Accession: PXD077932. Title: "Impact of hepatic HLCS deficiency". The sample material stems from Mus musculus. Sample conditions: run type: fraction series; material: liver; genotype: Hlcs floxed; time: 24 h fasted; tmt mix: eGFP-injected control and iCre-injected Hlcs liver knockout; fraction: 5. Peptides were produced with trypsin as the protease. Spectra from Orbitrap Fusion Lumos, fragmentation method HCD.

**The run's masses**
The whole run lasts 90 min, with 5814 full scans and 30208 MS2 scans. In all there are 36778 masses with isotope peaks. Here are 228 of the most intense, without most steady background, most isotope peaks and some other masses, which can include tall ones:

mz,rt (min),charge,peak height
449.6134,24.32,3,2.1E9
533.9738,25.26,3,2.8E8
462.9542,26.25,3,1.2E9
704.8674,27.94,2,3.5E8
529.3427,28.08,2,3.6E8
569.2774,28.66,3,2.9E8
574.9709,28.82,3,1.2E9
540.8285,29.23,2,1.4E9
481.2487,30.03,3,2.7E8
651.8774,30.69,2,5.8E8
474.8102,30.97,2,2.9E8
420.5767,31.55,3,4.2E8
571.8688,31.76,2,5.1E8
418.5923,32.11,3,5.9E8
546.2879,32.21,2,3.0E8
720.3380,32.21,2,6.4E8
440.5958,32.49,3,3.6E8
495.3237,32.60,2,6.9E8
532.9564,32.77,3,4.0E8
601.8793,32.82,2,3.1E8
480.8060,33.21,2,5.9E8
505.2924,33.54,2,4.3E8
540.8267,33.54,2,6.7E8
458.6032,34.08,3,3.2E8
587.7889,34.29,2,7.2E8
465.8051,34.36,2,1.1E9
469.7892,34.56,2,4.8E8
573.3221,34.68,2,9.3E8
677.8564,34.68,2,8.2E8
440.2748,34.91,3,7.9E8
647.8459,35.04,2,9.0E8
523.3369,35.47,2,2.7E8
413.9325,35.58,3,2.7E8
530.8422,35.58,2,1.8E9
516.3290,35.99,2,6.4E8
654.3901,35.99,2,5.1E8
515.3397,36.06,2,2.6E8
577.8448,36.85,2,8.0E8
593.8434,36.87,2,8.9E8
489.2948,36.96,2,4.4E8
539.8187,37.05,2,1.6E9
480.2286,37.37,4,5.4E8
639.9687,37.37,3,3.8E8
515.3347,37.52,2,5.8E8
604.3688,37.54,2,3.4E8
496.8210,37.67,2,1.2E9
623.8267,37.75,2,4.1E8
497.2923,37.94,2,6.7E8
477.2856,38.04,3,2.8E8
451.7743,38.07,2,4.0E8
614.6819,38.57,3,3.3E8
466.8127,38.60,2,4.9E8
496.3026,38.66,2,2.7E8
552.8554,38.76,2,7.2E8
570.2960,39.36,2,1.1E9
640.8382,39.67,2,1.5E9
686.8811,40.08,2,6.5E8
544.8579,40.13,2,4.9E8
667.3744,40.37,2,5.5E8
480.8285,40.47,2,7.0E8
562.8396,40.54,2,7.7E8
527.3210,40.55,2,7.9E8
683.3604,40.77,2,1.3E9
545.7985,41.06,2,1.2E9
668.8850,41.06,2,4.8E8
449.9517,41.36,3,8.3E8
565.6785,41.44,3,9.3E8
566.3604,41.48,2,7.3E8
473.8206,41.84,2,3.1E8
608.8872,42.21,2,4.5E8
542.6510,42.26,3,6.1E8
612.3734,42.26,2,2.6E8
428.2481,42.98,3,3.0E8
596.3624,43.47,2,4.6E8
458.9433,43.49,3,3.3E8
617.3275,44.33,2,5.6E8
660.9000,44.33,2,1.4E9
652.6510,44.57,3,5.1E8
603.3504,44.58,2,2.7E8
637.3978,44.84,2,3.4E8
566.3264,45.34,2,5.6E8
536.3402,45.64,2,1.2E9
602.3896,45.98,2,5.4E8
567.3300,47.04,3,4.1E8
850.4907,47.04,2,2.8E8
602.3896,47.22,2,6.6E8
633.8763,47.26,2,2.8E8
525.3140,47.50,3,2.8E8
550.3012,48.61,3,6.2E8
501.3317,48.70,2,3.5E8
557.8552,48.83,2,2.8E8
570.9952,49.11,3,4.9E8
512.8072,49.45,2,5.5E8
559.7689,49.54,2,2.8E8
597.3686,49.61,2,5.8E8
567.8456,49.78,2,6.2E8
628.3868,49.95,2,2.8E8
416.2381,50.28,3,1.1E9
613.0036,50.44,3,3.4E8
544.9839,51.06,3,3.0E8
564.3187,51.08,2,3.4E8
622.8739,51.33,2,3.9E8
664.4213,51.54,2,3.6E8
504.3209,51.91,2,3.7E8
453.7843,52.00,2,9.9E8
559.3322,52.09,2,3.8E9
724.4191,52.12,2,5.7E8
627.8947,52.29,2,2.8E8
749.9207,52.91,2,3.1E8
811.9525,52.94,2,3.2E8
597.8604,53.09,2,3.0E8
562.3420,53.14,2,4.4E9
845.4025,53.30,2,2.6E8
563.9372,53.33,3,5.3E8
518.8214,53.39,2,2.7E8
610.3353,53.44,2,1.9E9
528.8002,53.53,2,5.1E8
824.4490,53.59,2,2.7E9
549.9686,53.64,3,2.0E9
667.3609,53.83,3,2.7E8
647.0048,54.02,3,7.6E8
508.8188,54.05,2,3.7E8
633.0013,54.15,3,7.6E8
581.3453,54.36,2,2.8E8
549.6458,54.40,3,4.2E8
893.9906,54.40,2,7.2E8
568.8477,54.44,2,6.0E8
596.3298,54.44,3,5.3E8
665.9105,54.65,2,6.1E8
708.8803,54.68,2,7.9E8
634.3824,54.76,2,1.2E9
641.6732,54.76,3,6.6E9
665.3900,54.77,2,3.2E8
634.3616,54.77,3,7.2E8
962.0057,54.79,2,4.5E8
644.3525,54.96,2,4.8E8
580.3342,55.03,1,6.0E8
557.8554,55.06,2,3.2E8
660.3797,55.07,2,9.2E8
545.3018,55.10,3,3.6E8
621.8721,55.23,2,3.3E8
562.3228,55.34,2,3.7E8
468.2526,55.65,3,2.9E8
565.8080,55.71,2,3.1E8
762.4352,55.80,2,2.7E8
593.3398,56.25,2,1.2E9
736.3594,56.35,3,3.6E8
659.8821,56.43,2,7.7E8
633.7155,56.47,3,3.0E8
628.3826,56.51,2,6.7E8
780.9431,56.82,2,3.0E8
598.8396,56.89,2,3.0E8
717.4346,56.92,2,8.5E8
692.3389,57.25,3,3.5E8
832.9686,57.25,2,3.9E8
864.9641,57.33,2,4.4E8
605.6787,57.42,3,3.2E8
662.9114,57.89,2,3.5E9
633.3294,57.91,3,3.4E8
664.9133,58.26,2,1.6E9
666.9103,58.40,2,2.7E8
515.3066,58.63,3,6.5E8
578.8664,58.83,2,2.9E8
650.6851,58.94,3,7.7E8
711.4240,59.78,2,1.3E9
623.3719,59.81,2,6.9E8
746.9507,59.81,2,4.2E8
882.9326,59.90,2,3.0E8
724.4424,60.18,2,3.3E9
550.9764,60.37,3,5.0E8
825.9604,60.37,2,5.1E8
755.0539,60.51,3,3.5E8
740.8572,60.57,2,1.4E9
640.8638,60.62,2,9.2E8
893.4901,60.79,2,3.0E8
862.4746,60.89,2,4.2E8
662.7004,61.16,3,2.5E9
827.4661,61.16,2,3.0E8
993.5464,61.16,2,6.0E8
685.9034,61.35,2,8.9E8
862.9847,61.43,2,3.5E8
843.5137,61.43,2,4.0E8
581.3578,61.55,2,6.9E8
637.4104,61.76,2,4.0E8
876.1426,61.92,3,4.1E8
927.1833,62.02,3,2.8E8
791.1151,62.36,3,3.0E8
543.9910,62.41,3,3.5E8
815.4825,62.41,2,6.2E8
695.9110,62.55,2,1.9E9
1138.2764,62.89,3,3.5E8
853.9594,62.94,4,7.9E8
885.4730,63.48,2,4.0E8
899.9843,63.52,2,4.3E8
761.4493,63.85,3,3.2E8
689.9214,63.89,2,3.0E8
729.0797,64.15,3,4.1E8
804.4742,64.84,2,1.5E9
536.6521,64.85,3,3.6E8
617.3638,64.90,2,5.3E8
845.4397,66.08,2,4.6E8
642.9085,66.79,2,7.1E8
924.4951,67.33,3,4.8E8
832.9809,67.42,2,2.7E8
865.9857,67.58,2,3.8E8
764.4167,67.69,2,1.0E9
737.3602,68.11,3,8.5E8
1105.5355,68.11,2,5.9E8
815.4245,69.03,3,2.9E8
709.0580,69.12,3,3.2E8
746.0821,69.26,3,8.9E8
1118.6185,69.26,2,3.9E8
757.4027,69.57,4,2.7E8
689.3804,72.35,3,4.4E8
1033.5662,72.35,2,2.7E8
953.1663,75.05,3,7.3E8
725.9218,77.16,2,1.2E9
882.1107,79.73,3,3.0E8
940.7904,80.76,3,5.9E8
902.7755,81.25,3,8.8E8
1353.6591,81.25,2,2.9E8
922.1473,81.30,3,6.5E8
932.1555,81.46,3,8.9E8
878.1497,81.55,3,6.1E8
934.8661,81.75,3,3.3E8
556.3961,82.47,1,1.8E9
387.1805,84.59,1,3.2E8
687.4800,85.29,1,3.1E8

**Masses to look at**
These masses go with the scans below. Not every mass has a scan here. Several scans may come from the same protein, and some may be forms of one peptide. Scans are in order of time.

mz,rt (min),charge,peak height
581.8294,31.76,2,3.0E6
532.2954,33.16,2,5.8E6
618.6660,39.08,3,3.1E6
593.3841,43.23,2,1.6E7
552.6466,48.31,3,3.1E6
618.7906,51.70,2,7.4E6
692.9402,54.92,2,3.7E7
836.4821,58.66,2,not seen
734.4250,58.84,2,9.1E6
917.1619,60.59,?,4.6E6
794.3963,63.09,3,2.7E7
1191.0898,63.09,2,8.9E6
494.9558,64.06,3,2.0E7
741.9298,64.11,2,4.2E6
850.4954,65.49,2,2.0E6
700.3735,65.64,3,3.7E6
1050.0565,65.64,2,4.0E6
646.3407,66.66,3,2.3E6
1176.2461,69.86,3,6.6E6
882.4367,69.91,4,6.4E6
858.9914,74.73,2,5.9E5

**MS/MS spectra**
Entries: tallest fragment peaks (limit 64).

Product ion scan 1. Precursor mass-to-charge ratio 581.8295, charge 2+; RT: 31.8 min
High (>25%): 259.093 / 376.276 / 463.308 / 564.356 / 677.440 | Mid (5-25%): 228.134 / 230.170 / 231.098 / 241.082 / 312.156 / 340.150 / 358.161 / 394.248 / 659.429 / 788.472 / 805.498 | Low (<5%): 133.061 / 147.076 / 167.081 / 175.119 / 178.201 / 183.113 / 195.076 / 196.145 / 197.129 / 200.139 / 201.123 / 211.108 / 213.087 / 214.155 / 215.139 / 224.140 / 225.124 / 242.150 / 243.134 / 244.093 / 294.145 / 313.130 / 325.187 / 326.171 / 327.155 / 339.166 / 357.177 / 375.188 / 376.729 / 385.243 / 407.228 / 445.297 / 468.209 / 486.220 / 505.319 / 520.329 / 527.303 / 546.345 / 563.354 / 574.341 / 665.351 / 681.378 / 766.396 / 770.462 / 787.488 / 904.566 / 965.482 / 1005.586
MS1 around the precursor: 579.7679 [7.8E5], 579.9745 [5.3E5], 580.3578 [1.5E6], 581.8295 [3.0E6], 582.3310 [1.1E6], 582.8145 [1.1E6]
Candidate sequences:
* EEVQLTSK(tmt) [99%]
Ions assigned: 564.36 y3, 677.44 y4, 463.31 y2, 259.09 b2, 376.28 y1, 805.50 y5, 788.47 y5-NH3, 231.10 a2, 228.13 int(VQ), 230.17 cleaved tag, 241.08 b2-H2O, 340.15 b3-H2O, 659.43 y4-H2O, 394.25 y5-H2O 2+, 358.16 b3, 357.18 int(EVQ), 787.49 y5-H2O, 214.16 int(QL-CO), 904.57 y6, 197.13 int(LT-H2O), 242.15 int(QL), 546.35 y3-H2O, 339.17 int(EVQ-H2O), 468.21 b4-H2O, 486.22 b4, 445.30 y2-H2O, 200.14 int(VQ-CO), 215.14 int(LT)

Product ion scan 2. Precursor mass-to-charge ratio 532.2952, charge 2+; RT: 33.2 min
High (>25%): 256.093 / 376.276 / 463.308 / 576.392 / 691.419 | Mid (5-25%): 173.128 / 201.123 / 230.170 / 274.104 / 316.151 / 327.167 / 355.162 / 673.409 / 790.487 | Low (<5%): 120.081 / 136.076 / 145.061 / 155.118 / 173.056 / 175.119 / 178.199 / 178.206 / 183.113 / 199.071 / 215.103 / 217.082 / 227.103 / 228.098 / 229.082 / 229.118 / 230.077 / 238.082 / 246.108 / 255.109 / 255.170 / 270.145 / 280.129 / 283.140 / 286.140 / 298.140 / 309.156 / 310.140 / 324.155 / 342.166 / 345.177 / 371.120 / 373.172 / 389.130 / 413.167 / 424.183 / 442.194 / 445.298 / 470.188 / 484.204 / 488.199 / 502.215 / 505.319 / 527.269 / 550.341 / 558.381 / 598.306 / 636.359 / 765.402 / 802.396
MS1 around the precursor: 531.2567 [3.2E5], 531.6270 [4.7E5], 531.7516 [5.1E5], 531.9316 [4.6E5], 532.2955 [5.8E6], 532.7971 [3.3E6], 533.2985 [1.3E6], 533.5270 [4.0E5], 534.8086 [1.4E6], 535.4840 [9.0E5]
Candidate sequences:
* GDTVDLSK(tmt) [99%]
Ions assigned: 691.42 y4, 463.31 y2, 576.39 y3, 376.28 y1, 256.09 b3-H2O, 274.10 b3, 230.17 cleaved tag, 173.13 int(TV-CO), 790.49 y5, 201.12 int(TV), 316.15 int(DTV), 673.41 y4-H2O, 355.16 b4-H2O, 173.06 b2, 470.19 b5-H2O, 298.14 int(DTV-H2O), 217.08 int(DT), 229.12 int(DL), 215.10 int(VD), 558.38 y3-H2O, 199.07 int(DT-H2O), 145.06 a2, 246.11 a3, 183.11 int(TV-H2O), 445.30 y2-H2O, 345.18 a4, 373.17 b4, 488.20 b5

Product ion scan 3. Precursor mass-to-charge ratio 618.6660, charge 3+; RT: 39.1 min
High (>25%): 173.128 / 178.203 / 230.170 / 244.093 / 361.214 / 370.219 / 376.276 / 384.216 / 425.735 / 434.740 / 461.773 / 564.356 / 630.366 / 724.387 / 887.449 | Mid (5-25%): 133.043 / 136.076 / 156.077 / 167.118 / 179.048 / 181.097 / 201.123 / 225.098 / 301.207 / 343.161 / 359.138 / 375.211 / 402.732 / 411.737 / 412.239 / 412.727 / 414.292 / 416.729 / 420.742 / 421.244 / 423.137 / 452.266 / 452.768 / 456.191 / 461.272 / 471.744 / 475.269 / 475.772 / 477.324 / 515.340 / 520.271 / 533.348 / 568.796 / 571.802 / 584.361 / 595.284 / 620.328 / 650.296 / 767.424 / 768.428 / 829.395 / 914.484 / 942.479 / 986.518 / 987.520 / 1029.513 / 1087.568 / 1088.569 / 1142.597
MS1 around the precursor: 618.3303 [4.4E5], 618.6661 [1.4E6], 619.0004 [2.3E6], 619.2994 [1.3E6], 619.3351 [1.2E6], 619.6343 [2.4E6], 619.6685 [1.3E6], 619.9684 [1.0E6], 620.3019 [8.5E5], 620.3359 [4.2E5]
Candidate sequences:
* (tmt)-ALTN(deam)HTVYC(cam)STK(tmt) [99%]
Ions assigned: 630.37 b4, 384.22 b5 2+, 887.45 y5, 173.13 int(TV-CO), 425.74 b6-H2O 2+, 724.39 y4, 564.36 y3, 230.17 cleaved tag, 376.28 y1, 434.74 b6 2+, 477.32 y2, 515.34 b3, 201.12 int(TV), 136.08 imm(Y), 986.52 y6, 414.29 b2, 301.21 b1, 375.21 b5-H2O 2+, 133.04 imm(C(cam)), 767.42 b5, 1087.57 y7, 475.27 b7-H2O 2+

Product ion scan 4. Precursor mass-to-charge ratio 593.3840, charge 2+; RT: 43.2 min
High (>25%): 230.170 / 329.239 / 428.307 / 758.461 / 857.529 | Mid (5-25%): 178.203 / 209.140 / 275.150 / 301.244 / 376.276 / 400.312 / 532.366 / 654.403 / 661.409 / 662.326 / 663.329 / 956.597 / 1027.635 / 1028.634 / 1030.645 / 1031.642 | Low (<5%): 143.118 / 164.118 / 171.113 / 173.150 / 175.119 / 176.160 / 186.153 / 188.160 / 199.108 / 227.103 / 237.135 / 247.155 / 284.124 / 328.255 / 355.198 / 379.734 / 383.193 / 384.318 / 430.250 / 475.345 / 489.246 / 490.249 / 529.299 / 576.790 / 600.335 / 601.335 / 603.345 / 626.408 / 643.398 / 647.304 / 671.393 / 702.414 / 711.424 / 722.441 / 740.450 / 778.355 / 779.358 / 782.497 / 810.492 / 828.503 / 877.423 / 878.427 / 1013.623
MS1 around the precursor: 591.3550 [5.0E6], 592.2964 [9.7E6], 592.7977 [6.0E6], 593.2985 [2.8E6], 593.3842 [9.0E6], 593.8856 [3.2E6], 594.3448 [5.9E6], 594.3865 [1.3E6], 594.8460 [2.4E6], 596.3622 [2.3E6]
Candidate sequences:
* (tmt)-VVPEGVK(tmt) [99%]
Ions assigned: 758.46 y5, 329.24 b1, 428.31 b2, 230.17 cleaved tag, 857.53 y6, 532.37 y3, 301.24 a1, 376.28 y1, 400.31 a2, 661.41 y4, 654.40 b4, 810.49 b6, 711.42 b5, 475.35 y2, 379.73 y5 2+, 782.50 a6, 740.45 y5-H2O, 383.19 int(VPEG), 227.10 int(PE), 284.12 int(PEG), 643.40 y4-H2O, 626.41 a4, 199.11 int(PE-CO)

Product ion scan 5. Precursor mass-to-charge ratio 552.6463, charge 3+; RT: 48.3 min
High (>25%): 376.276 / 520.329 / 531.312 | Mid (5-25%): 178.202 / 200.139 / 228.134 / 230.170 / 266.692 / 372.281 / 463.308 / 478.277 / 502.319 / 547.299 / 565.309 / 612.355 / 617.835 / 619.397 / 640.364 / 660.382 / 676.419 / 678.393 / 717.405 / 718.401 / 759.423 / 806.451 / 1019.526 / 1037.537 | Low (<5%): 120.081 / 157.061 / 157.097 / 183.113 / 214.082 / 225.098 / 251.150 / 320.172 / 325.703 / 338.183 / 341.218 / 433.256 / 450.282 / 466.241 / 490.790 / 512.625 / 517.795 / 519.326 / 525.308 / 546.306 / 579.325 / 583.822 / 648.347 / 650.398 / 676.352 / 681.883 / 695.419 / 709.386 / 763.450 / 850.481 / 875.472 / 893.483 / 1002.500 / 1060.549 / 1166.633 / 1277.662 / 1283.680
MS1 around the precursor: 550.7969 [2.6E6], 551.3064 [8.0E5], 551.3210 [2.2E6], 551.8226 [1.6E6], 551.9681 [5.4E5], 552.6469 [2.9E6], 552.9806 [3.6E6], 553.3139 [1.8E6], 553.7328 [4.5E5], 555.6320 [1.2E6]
Candidate sequences:
* NLLHSLQSSGVGSK(tmt) [99%]
Ions assigned: 520.33 y3, 376.28 y1, 230.17 cleaved tag, 463.31 y2, 676.42 y5, 200.14 a2, 565.31 b5, 478.28 b4, 660.38 b6-H2O, 806.45 b7, 502.32 y3-H2O, 678.39 b6, 1037.54 b10, 619.40 y4, 1019.53 b10-H2O, 228.13 b2, 547.30 b5-H2O, 251.15 int(LH), 338.18 int(LHS), 341.22 b3, 466.24 int(HSLQ), 225.10 int(HS), 875.47 b8-H2O, 893.48 b8, 650.40 a6, 763.45 y6, 850.48 y7, 320.17 int(LHS-H2O), 450.28 a4, 157.10 int(GV)

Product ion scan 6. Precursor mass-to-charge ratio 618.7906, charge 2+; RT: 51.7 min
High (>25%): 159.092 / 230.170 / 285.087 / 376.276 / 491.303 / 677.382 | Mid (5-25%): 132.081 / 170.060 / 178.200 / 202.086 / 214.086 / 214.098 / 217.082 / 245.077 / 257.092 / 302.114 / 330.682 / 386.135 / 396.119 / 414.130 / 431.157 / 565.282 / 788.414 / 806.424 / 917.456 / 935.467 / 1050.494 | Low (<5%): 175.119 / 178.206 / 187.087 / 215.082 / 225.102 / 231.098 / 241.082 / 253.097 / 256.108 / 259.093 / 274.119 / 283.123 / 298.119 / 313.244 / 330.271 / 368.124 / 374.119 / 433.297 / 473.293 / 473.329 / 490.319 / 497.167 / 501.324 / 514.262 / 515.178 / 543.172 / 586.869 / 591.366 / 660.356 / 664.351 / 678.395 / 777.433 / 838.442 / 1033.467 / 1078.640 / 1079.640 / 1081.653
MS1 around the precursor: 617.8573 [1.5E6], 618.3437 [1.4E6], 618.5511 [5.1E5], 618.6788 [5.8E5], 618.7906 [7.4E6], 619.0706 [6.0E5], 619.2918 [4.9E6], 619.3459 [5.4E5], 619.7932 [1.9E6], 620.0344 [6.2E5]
Candidate sequences:
* WDEEWDK(tmt) [99%]
Ions assigned: 376.28 y1, 159.09 imm(W), 491.30 y2, 677.38 y3, 230.17 cleaved tag, 1050.49 y6, 806.42 y4, 302.11 b2, 935.47 y5, 788.41 y4-H2O, 431.16 b3, 245.08 int(DE), 917.46 y5-H2O, 217.08 int(DE-CO), 241.08 int(EE-H2O), 274.12 a2, 374.12 int(DEE), 259.09 int(EE), 473.29 y2-H2O, 231.10 int(EE-CO), 660.36 y3-NH3, 1033.47 y6-NH3

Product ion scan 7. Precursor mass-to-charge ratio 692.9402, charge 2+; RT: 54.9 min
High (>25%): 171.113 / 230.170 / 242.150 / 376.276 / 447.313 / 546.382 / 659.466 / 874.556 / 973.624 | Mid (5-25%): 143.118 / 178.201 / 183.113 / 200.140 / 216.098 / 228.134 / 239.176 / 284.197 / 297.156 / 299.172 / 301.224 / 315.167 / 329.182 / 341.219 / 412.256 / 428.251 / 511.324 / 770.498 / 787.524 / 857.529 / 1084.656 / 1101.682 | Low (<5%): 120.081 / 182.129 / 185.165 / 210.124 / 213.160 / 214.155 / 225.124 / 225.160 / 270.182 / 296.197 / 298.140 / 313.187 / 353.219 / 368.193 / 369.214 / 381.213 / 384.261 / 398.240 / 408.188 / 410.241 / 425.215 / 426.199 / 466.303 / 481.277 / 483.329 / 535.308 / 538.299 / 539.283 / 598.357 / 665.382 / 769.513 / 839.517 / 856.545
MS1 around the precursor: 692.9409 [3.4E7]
Candidate sequences:
* AVIQVSQIVAK(tmt) [99%]
Ions assigned: 546.38 y3, 874.56 y6, 447.31 y2, 242.15 int(IQ), 659.47 y4, 376.28 y1, 973.62 y7, 171.11 b2, 230.17 cleaved tag, 787.52 y5, 143.12 a2, 284.20 b3, 216.10 int(SQ), 412.26 b4, 341.22 int(VIQ), 770.50 y5-NH3, 200.14 int(QV-CO), 297.16 int(QVS-H2O), 1101.68 y8, 329.18 int(SQI), 315.17 int(QVS), 228.13 int(QV), 428.25 int(IQVS), 511.32 b5, 1084.66 y8-NH3, 857.53 y6-NH3, 856.55 y6-H2O, 214.16 int(IQ-CO), 213.16 int(VI), 185.17 int(VI-CO), 598.36 b6, 483.33 a5, 384.26 a4

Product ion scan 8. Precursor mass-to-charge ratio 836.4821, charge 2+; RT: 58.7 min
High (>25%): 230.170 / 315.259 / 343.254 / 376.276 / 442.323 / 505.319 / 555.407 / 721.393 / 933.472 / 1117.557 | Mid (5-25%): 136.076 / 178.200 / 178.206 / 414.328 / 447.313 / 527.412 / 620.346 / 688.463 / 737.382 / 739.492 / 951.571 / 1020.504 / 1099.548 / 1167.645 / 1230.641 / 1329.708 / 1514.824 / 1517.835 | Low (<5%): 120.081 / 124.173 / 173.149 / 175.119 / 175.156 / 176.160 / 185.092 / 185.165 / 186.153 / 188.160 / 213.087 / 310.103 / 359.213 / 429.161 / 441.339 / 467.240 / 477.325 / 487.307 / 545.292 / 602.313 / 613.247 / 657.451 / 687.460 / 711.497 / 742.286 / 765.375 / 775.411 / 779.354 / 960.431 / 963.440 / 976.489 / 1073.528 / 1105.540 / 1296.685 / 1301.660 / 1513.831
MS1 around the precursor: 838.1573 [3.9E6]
Candidate sequences:
* (tmt)-LVLPSPDTDEK(tmt) [99%]
Ions assigned: 442.32 b2, 1117.56 y8, 230.17 cleaved tag, 343.25 b1, 555.41 b3, 933.47 y6, 505.32 y2, 376.28 y1, 721.39 y4, 315.26 a1, 1230.64 y9, 414.33 a2, 1020.50 y7, 1329.71 y10, 527.41 a3, 1099.55 y8-H2O, 739.49 b5, 951.57 b7, 1167.65 b9, 620.35 y3, 487.31 y2-H2O, 467.24 y6 2+, 185.09 int(PS), 429.16 int(PDTD), 213.09 int(PD), 613.25 int(PSPDTD), 1296.69 b10, 711.50 a5

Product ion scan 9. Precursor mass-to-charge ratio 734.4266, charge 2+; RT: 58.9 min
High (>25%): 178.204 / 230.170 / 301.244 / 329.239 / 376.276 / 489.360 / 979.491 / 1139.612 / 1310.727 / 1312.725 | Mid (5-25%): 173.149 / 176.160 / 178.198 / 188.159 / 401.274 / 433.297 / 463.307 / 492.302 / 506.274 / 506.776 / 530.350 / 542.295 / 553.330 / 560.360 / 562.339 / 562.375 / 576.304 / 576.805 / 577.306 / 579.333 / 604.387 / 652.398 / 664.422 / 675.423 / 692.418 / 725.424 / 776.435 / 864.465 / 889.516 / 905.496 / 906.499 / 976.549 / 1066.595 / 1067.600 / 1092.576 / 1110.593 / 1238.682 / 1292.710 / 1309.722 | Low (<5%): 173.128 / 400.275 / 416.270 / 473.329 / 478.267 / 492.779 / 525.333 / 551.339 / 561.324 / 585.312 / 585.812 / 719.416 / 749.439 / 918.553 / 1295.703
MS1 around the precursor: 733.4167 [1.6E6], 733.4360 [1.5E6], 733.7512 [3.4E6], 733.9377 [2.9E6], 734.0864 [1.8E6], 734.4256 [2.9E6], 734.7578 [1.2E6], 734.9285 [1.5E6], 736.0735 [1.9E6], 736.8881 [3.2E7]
Candidate sequences:
* (tmt)-VYSLGDDLK(tmt) [99%]
Ions assigned: 230.17 cleaved tag, 329.24 b1, 489.36 y2, 979.49 b7, 376.28 y1, 1139.61 y8, 301.24 a1, 579.33 b3, 492.30 b2, 604.39 y3, 776.44 y5, 864.47 b6, 976.55 y7, 889.52 y6, 692.42 b4, 1092.58 b8, 725.42 precursor-H2O 2+, 664.42 a4, 551.34 a3, 749.44 b5, 719.42 y4, 561.32 b3-H2O

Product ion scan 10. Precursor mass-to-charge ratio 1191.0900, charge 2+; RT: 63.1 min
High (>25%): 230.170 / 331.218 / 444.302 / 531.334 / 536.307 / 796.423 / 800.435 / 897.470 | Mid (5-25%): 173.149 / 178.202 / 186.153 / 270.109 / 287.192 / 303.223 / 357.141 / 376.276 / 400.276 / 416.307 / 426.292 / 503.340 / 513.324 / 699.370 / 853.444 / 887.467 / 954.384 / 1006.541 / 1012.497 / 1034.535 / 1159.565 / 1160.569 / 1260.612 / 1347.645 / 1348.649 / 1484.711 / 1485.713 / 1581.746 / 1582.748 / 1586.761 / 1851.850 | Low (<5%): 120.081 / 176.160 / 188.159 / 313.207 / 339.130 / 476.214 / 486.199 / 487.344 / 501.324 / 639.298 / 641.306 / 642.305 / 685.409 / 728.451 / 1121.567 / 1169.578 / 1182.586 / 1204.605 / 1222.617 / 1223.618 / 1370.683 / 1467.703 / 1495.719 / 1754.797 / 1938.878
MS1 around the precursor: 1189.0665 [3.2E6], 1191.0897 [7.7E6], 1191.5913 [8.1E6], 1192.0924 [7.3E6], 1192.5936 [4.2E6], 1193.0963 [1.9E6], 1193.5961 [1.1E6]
Candidate sequences:
* (tmt)-TLSPGDSFSTFDTPYC(cam)K(tmt) [99%]
Ions assigned: 796.42 y4, 230.17 cleaved tag, 531.33 b3, 331.22 b1, 897.47 y5, 444.30 b2, 800.44 b6, 536.31 y2, 376.28 y1, 1485.71 b12 iso1, 503.34 a3, 303.22 a1, 416.31 a2, 1484.71 b12, 1012.50 y6, 887.47 b7, 1160.57 y7 iso1, 513.32 b3-H2O, 1159.57 y7, 270.11 int(PGD), 1582.75 y11 iso1, 699.37 y3, 1348.65 y9 iso1, 1034.54 b8, 357.14 int(SPGD), 1260.61 y8, 1347.65 y9, 1006.54 a8, 426.29 b2-H2O, 1581.75 y11, 1121.57 b9, 1182.59 precursor-NH3 2+, 120.08 imm(F), 1223.62 b10 iso1, 685.41 b5, 1222.62 b10, 1204.61 b10-H2O

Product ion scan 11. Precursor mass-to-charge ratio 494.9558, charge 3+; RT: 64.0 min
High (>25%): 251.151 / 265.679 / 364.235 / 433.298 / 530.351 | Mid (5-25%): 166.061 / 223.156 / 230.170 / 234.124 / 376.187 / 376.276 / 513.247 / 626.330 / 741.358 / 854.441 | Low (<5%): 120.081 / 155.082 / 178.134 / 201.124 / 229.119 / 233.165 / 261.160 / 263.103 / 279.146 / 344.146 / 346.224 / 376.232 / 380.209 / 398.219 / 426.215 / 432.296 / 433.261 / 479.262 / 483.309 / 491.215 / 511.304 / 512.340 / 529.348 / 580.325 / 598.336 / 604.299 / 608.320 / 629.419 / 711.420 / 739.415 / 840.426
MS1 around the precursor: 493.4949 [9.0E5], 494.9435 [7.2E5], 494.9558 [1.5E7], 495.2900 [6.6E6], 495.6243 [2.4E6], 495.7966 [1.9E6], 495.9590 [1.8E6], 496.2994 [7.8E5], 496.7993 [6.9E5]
Candidate sequences:
* IHLFDIDVPGK(tmt) [99%]
Ions assigned: 433.30 y2, 530.35 y3, 251.15 b2, 265.68 y3 2+, 364.24 b3, 626.33 b5, 376.28 y1, 854.44 b7, 513.25 int(HLFD), 223.16 a2, 230.17 cleaved tag, 376.19 int(LFD), 739.42 b6, 511.30 b4, 491.22 int(FDID), 233.17 int(LF-CO), 608.32 b5-H2O, 598.34 a5, 711.42 a6, 346.22 b3-H2O, 398.22 int(HLF), 344.15 int(DID), 229.12 int(DI), 261.16 int(LF), 201.12 int(DI-CO), 483.31 a4, 629.42 y4, 120.08 imm(F), 155.08 int(PG), 263.10 int(FD), 512.34 y3-H2O

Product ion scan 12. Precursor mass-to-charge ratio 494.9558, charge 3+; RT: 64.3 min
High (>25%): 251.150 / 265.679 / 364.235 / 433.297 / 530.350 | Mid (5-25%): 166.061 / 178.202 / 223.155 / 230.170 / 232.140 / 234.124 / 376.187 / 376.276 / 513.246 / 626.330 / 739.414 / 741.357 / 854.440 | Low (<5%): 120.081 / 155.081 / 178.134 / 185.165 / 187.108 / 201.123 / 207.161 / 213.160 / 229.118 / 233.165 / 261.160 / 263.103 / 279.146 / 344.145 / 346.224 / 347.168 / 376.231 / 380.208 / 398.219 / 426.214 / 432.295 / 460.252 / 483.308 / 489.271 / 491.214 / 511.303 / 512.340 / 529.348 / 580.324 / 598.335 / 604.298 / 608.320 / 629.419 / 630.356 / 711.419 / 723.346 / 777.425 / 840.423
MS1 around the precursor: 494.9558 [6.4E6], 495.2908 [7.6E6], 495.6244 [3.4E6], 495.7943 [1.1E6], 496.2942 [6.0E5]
Same precursor as scan 11 and at about the same time. The peaks in common include scan 11's b5, b6, b7, y1, y2, y3, y3 2+ and y4.
Candidate sequences:
* IHLFDIDVPGK(tmt) [99%]
Ions assigned: 433.30 y2, 530.35 y3, 251.15 b2, 265.68 y3 2+, 364.24 b3, 626.33 b5, 376.28 y1, 854.44 b7, 223.16 a2, 230.17 cleaved tag, 513.25 int(HLFD), 739.41 b6, 376.19 int(LFD), 511.30 b4, 120.08 imm(F), 233.17 int(LF-CO), 491.21 int(FDID), 346.22 b3-H2O, 608.32 b5-H2O, 711.42 a6, 344.15 int(DID), 398.22 int(HLF), 229.12 int(DI), 598.34 a5, 201.12 int(DI-CO), 261.16 int(LF), 155.08 int(PG), 512.34 y3-H2O, 263.10 int(FD), 629.42 y4, 489.27 int(LFDI), 483.31 a4

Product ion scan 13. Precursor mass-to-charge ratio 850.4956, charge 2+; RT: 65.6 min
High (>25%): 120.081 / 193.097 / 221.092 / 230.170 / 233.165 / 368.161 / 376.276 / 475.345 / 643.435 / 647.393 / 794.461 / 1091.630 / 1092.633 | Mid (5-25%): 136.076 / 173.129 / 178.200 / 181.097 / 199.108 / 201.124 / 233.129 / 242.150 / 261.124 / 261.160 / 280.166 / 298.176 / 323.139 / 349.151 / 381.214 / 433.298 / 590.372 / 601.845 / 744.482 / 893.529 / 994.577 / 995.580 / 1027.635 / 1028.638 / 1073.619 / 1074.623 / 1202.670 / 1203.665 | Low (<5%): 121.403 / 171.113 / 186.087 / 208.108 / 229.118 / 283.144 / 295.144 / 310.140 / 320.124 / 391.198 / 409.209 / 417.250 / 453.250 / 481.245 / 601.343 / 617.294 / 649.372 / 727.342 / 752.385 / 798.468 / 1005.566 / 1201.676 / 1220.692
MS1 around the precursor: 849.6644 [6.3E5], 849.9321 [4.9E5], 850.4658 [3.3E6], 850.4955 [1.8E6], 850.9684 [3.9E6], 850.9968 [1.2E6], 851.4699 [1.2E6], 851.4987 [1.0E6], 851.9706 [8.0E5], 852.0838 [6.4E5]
Candidate sequences:
* DLAPYLPSVTPGLK(tmt) [45%]
Ions assigned: 376.28 y1, 230.17 cleaved tag, 643.44 y4, 136.08 imm(Y), 1027.64 y8, 744.48 y5, 201.12 a2, 229.12 b2

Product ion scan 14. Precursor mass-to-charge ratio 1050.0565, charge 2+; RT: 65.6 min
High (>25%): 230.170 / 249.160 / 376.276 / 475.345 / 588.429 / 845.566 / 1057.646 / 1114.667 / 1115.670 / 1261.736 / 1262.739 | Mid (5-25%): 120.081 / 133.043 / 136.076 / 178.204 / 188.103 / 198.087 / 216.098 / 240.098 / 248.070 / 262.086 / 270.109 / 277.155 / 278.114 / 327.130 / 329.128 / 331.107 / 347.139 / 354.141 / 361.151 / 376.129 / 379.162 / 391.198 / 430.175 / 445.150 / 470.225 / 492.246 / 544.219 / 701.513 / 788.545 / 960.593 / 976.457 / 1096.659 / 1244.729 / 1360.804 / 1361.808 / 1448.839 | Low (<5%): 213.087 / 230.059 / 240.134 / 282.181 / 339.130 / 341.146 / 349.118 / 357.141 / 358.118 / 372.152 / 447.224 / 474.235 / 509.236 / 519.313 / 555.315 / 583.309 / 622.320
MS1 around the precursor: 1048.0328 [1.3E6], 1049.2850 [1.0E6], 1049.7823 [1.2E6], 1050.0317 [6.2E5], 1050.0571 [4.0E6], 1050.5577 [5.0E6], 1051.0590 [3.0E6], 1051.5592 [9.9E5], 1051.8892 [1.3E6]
Candidate sequences:
* LYNTC(cam)SVFGPDGSLLVK(tmt) [99%]
Ions assigned: 376.28 y1, 1115.67 y9 iso1, 1114.67 y9, 475.35 y2, 845.57 y6, 588.43 y3, 1057.65 y8, 1261.74 y10, 230.17 cleaved tag, 249.16 a2, 216.10 int(NT), 136.08 imm(Y), 701.51 y4, 277.16 b2, 278.11 int(YN), 329.13 int(C(cam)SV-H2O), 379.16 int(YNT), 331.11 int(TC(cam)S-H2O), 270.11 int(GPD), 391.20 b3, 788.55 y5, 361.15 int(YNT-H2O), 492.25 b4, 133.04 imm(C(cam)), 960.59 y7, 262.09 int(TC(cam)), 376.13 int(NTC(cam)), 120.08 imm(F), 198.09 int(NT-H2O), 347.14 int(C(cam)SV), 188.10 int(NT-CO), 470.23 int(PDGSL), 327.13 int(GPDG), 1360.80 y11, 248.07 int(C(cam)S), 1096.66 y9-H2O, 357.14 int(PDGS), 474.24 b4-H2O, 349.12 int(TC(cam)S), 358.12 int(NTC(cam)-H2O), 213.09 int(PD), 230.06 int(C(cam)S-H2O), 583.31 int(PDGSLL)

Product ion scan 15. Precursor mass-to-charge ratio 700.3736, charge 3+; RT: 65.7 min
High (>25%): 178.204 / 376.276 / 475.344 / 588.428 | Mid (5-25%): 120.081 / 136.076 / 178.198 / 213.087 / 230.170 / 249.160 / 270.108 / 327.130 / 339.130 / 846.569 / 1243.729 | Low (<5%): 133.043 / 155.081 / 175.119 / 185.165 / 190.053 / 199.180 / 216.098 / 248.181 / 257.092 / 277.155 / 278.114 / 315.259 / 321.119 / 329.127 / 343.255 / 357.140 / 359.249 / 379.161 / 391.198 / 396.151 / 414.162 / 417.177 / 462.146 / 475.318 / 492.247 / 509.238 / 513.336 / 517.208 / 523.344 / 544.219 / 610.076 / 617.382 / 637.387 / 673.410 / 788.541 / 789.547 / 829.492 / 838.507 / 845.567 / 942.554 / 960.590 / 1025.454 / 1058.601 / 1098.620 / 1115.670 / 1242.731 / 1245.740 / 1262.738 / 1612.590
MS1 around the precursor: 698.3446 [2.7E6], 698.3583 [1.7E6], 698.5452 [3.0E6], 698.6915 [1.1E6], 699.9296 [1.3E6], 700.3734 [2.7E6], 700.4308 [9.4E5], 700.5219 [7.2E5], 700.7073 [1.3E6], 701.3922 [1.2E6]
The same neutral mass as scan 14, in a different charge state and at about the same time. Recurring here: scan 14's b3, b4, y1, y2, y3, y5, y6 and y7.
Candidate sequences:
* LYNTC(cam)SVFGPDGSLLVK(tmt) [99%]
Ions assigned: 376.28 y1, 475.34 y2, 588.43 y3, 230.17 cleaved tag, 270.11 int(GPD), 120.08 imm(F), 136.08 imm(Y), 249.16 a2, 1243.73 y10-H2O, 213.09 int(PD), 327.13 int(GPDG), 845.57 y6, 417.18 int(FGPD), 278.11 int(YN), 960.59 y7, 216.10 int(NT), 379.16 int(YNT), 277.16 b2, 788.54 y5, 391.20 b3, 492.25 b4, 357.14 int(PDGS), 155.08 int(GP), 359.25 y1-NH3, 133.04 imm(C(cam))

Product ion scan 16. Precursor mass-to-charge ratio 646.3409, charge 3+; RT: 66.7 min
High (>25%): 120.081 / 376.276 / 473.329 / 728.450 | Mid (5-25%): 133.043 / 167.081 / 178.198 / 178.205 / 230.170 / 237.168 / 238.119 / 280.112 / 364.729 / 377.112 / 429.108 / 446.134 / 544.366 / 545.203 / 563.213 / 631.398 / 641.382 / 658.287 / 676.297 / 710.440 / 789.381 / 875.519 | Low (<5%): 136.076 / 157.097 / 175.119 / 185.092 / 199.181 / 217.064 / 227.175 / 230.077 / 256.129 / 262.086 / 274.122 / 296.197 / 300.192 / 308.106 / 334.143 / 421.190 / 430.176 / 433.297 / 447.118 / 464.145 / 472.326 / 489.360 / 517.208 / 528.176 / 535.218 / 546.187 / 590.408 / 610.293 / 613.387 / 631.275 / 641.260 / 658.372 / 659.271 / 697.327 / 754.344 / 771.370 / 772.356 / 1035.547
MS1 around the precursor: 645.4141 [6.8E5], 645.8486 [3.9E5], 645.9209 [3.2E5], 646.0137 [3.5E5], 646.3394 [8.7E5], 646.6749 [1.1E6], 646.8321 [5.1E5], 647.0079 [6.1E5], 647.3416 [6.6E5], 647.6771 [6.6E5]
Candidate sequences:
* DNM(ox)SVILIC(cam)FPSAPK(tmt) [99%]
Ions assigned: 473.33 y2, 728.45 y5, 120.08 imm(F), 376.28 y1, 631.40 y4, 230.17 cleaved tag, 544.37 y3, 545.20 b5-H2O, 446.13 b4-H2O, 676.30 b6, 133.04 imm(C(cam)), 237.17 y2 2+, 377.11 b3, 167.08 int(PS-H2O), 280.11 int(C(cam)F-CO), 238.12 int(PSA-H2O), 875.52 y6, 563.21 b5, 789.38 b7, 364.73 y5 2+, 658.29 b6-H2O, 710.44 y5-H2O, 659.27 b6-NH3, 185.09 int(PS), 230.08 b2, 464.15 b4, 199.18 int(IL-CO), 771.37 b7-H2O, 227.18 int(IL), 772.36 b7-NH3, 157.10 int(PS-CO), 256.13 int(PSA), 546.19 b5-NH3, 274.12 int(IC(cam)), 535.22 a5, 308.11 int(C(cam)F), 613.39 y4-H2O, 421.19 int(IC(cam)F), 447.12 b4-NH3, 1035.55 y7, 334.14 int(M(ox)SV), 300.19 int(SVI), 262.09 int(NM(ox))

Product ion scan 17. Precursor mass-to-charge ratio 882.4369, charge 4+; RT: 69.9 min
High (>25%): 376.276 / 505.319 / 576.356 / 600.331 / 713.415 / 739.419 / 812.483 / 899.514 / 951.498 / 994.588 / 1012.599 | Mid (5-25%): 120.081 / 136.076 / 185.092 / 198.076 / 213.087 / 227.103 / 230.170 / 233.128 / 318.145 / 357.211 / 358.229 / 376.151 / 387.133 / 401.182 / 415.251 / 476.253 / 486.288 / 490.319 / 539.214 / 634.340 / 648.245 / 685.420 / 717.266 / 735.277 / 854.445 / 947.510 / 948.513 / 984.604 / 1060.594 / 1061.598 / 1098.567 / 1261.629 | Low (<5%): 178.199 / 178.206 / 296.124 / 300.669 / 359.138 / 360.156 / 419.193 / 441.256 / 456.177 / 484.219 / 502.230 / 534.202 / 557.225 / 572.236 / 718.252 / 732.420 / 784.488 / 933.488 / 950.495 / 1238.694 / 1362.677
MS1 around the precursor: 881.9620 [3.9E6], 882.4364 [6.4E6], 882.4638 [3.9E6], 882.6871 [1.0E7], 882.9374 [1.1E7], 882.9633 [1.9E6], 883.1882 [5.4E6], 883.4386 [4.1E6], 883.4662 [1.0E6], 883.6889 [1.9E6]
Candidate sequences:
* (tmt)-QGANIVSLPEC(cam)FNSPYGTTYFPDYAEK(tmt) [99%]
Ions assigned: 951.50 y6, 600.33 b4, 713.42 b5, 899.51 b7, 739.42 y4, 812.48 b6, 1012.60 b8, 576.36 y3, 994.59 b8-H2O, 376.28 y1, 505.32 y2, 1098.57 y7, 854.45 y5, 136.08 imm(Y), 213.09 int(PD), 685.42 a5, 230.17 cleaved tag, 387.13 int(PEC(cam)), 120.08 imm(F), 735.28 int(PEC(cam)FNS), 486.29 b3, 476.25 y6 2+, 984.60 a8, 227.10 int(PE), 1261.63 y8, 185.09 int(SP), 376.15 int(PDY), 648.25 int(PEC(cam)FN), 415.25 b2, 358.23 b1, 318.15 int(PYG), 1362.68 y9, 1238.69 b10, 534.20 int(PEC(cam)F), 933.49 y6-H2O, 419.19 int(PYGT), 360.16 int(FPD), 784.49 a6

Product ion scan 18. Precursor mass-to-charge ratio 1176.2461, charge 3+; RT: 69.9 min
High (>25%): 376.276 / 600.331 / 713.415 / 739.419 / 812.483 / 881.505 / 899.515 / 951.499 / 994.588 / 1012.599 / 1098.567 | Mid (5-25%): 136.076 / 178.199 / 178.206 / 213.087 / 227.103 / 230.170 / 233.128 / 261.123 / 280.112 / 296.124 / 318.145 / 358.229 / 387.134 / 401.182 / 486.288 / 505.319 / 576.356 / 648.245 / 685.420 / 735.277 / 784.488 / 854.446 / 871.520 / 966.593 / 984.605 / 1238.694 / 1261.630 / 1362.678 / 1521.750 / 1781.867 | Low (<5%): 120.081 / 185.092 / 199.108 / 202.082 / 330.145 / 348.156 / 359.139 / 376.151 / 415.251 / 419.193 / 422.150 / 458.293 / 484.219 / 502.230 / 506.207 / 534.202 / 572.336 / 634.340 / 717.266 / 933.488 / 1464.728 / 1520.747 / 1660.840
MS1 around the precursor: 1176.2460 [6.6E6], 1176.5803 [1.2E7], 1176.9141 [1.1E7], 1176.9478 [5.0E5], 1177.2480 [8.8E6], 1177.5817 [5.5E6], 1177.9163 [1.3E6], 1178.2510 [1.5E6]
The same neutral mass as scan 17, at another charge and at about the same time. Shared peaks include that scan's y2, y3, y4, y5, y6, y7, y8 and y9.
Candidate sequences:
* (tmt)-QGANIVSLPEC(cam)FNSPYGTTYFPDYAEK(tmt) [99%]
Ions assigned: 951.50 y6, 899.52 b7, 812.48 b6, 600.33 b4, 713.42 b5, 1012.60 b8, 739.42 y4, 994.59 b8-H2O, 881.51 b7-H2O, 1098.57 y7, 376.28 y1, 230.17 cleaved tag, 576.36 y3, 685.42 a5, 505.32 y2, 387.13 int(PEC(cam)), 984.61 a8, 1261.63 y8, 486.29 b3, 233.13 int(PY-CO), 358.23 b1, 854.45 y5, 735.28 int(PEC(cam)FNS), 227.10 int(PE), 1362.68 y9, 136.08 imm(Y), 1521.75 y11 iso1, 871.52 a7, 648.25 int(PEC(cam)FN), 318.15 int(PYG), 784.49 a6, 1238.69 b10, 213.09 int(PD), 261.12 int(PY), 415.25 b2, 1520.75 y11, 534.20 int(PEC(cam)F), 422.15 int(C(cam)FN), 419.19 int(PYGT), 120.08 imm(F), 458.29 a3, 376.15 int(PDY), 199.11 int(PE-CO), 572.34 a4, 933.49 y6-H2O, 185.09 int(SP), 330.15 int(SPY-H2O), 348.16 int(SPY), 202.08 int(NS)

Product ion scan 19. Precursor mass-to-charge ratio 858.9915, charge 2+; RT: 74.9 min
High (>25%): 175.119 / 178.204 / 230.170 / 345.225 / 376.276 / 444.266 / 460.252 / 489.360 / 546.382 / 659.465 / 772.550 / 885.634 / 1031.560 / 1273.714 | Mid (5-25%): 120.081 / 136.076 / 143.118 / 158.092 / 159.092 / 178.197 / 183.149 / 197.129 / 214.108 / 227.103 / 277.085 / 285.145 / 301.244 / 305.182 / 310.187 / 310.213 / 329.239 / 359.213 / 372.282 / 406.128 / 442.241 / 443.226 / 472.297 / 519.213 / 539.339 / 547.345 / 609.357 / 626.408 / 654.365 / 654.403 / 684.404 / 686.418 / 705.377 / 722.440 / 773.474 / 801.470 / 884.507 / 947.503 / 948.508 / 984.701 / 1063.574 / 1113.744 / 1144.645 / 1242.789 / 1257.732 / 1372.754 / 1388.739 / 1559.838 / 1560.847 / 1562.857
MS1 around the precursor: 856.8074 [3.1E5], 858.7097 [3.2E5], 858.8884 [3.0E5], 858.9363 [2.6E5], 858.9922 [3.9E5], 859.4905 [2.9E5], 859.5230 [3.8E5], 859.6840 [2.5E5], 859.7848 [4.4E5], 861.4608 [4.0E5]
Candidate sequences:
* (tmt)-VDPLFTELLN(deam)GIR [99%]
Ions assigned: 345.23 y3, 1273.71 y11, 444.27 b2, 230.17 cleaved tag, 460.25 y4, 175.12 y1, 1031.56 b7, 120.08 imm(F), 329.24 b1, 301.24 a1, 1144.65 b8, 654.40 b4, 801.47 b5, 1372.75 b10, 1063.57 y9, 1388.74 y12, 686.42 y6, 1257.73 b9, 626.41 a4, 773.47 a5, 158.09 y1-NH3, 443.23 y4-NH3, 884.51 b6-H2O, 442.24 y4-H2O

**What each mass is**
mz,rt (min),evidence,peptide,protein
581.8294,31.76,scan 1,EEVQLTSK(tmt),Gcn1
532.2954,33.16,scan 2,GDTVDLSK(tmt),Naglu
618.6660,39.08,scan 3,(tmt)-ALTN(deam)HTVYC(cam)STK(tmt),Dcxr
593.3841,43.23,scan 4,(tmt)-VVPEGVK(tmt),C5
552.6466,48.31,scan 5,NLLHSLQSSGVGSK(tmt),Gcn1
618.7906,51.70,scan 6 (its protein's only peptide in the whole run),WDEEWDK(tmt),Clint1 (rests on one peptide)
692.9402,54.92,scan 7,AVIQVSQIVAK(tmt),Dcxr
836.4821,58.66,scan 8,(tmt)-LVLPSPDTDEK(tmt),Gcn1
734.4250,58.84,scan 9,(tmt)-VYSLGDDLK(tmt),C5
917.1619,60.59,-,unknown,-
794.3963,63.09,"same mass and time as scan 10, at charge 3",(tmt)-TLSPGDSFSTFDTPYC(cam)K(tmt),Nit2
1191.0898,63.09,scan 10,(tmt)-TLSPGDSFSTFDTPYC(cam)K(tmt),Nit2
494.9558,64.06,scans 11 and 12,IHLFDIDVPGK(tmt),Nit2
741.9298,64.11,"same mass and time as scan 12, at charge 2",IHLFDIDVPGK(tmt),Nit2
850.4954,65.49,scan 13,DLAPYLPSVTPGLK(tmt) (only a guess),"Gcn1, if the peptide is right"
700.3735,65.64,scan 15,LYNTC(cam)SVFGPDGSLLVK(tmt),Nit2
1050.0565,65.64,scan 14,LYNTC(cam)SVFGPDGSLLVK(tmt),Nit2
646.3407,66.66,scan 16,DNM(ox)SVILIC(cam)FPSAPK(tmt),Ppm1a
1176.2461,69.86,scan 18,(tmt)-QGANIVSLPEC(cam)FNSPYGTTYFPDYAEK(tmt),Nit2
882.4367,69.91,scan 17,(tmt)-QGANIVSLPEC(cam)FNSPYGTTYFPDYAEK(tmt),Nit2
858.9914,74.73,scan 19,(tmt)-VDPLFTELLN(deam)GIR,Gcn1

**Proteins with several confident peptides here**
- Scans 1, 5, 8 and 19: 4 peptides of Stalled ribosome sensor GCN1 (Gcn1, E9PVA8). These scans cover residues 88-101, 822-829, 1111-1121 and 2381-2393 of its 2671 residues. Scan 13 may belong here too.
- Scans 3 and 7: 2 peptides of L-xylulose reductase (Dcxr, Q91X52). These scans cover residues 110-120 and 142-153 of its 244 residues.
- Scans 4 and 9: 2 peptides of Complement C5 (C5, P06684). These scans cover residues 145-153 and 933-939 of its 1680 residues.
- Scans 10, 11, 12, 14, 15, 17 and 18: 4 peptides of Omega-amidase NIT2 (Nit2, Q9JHW2). These scans cover residues 34-60, 93-109, 113-123 and 131-147 of its 276 residues.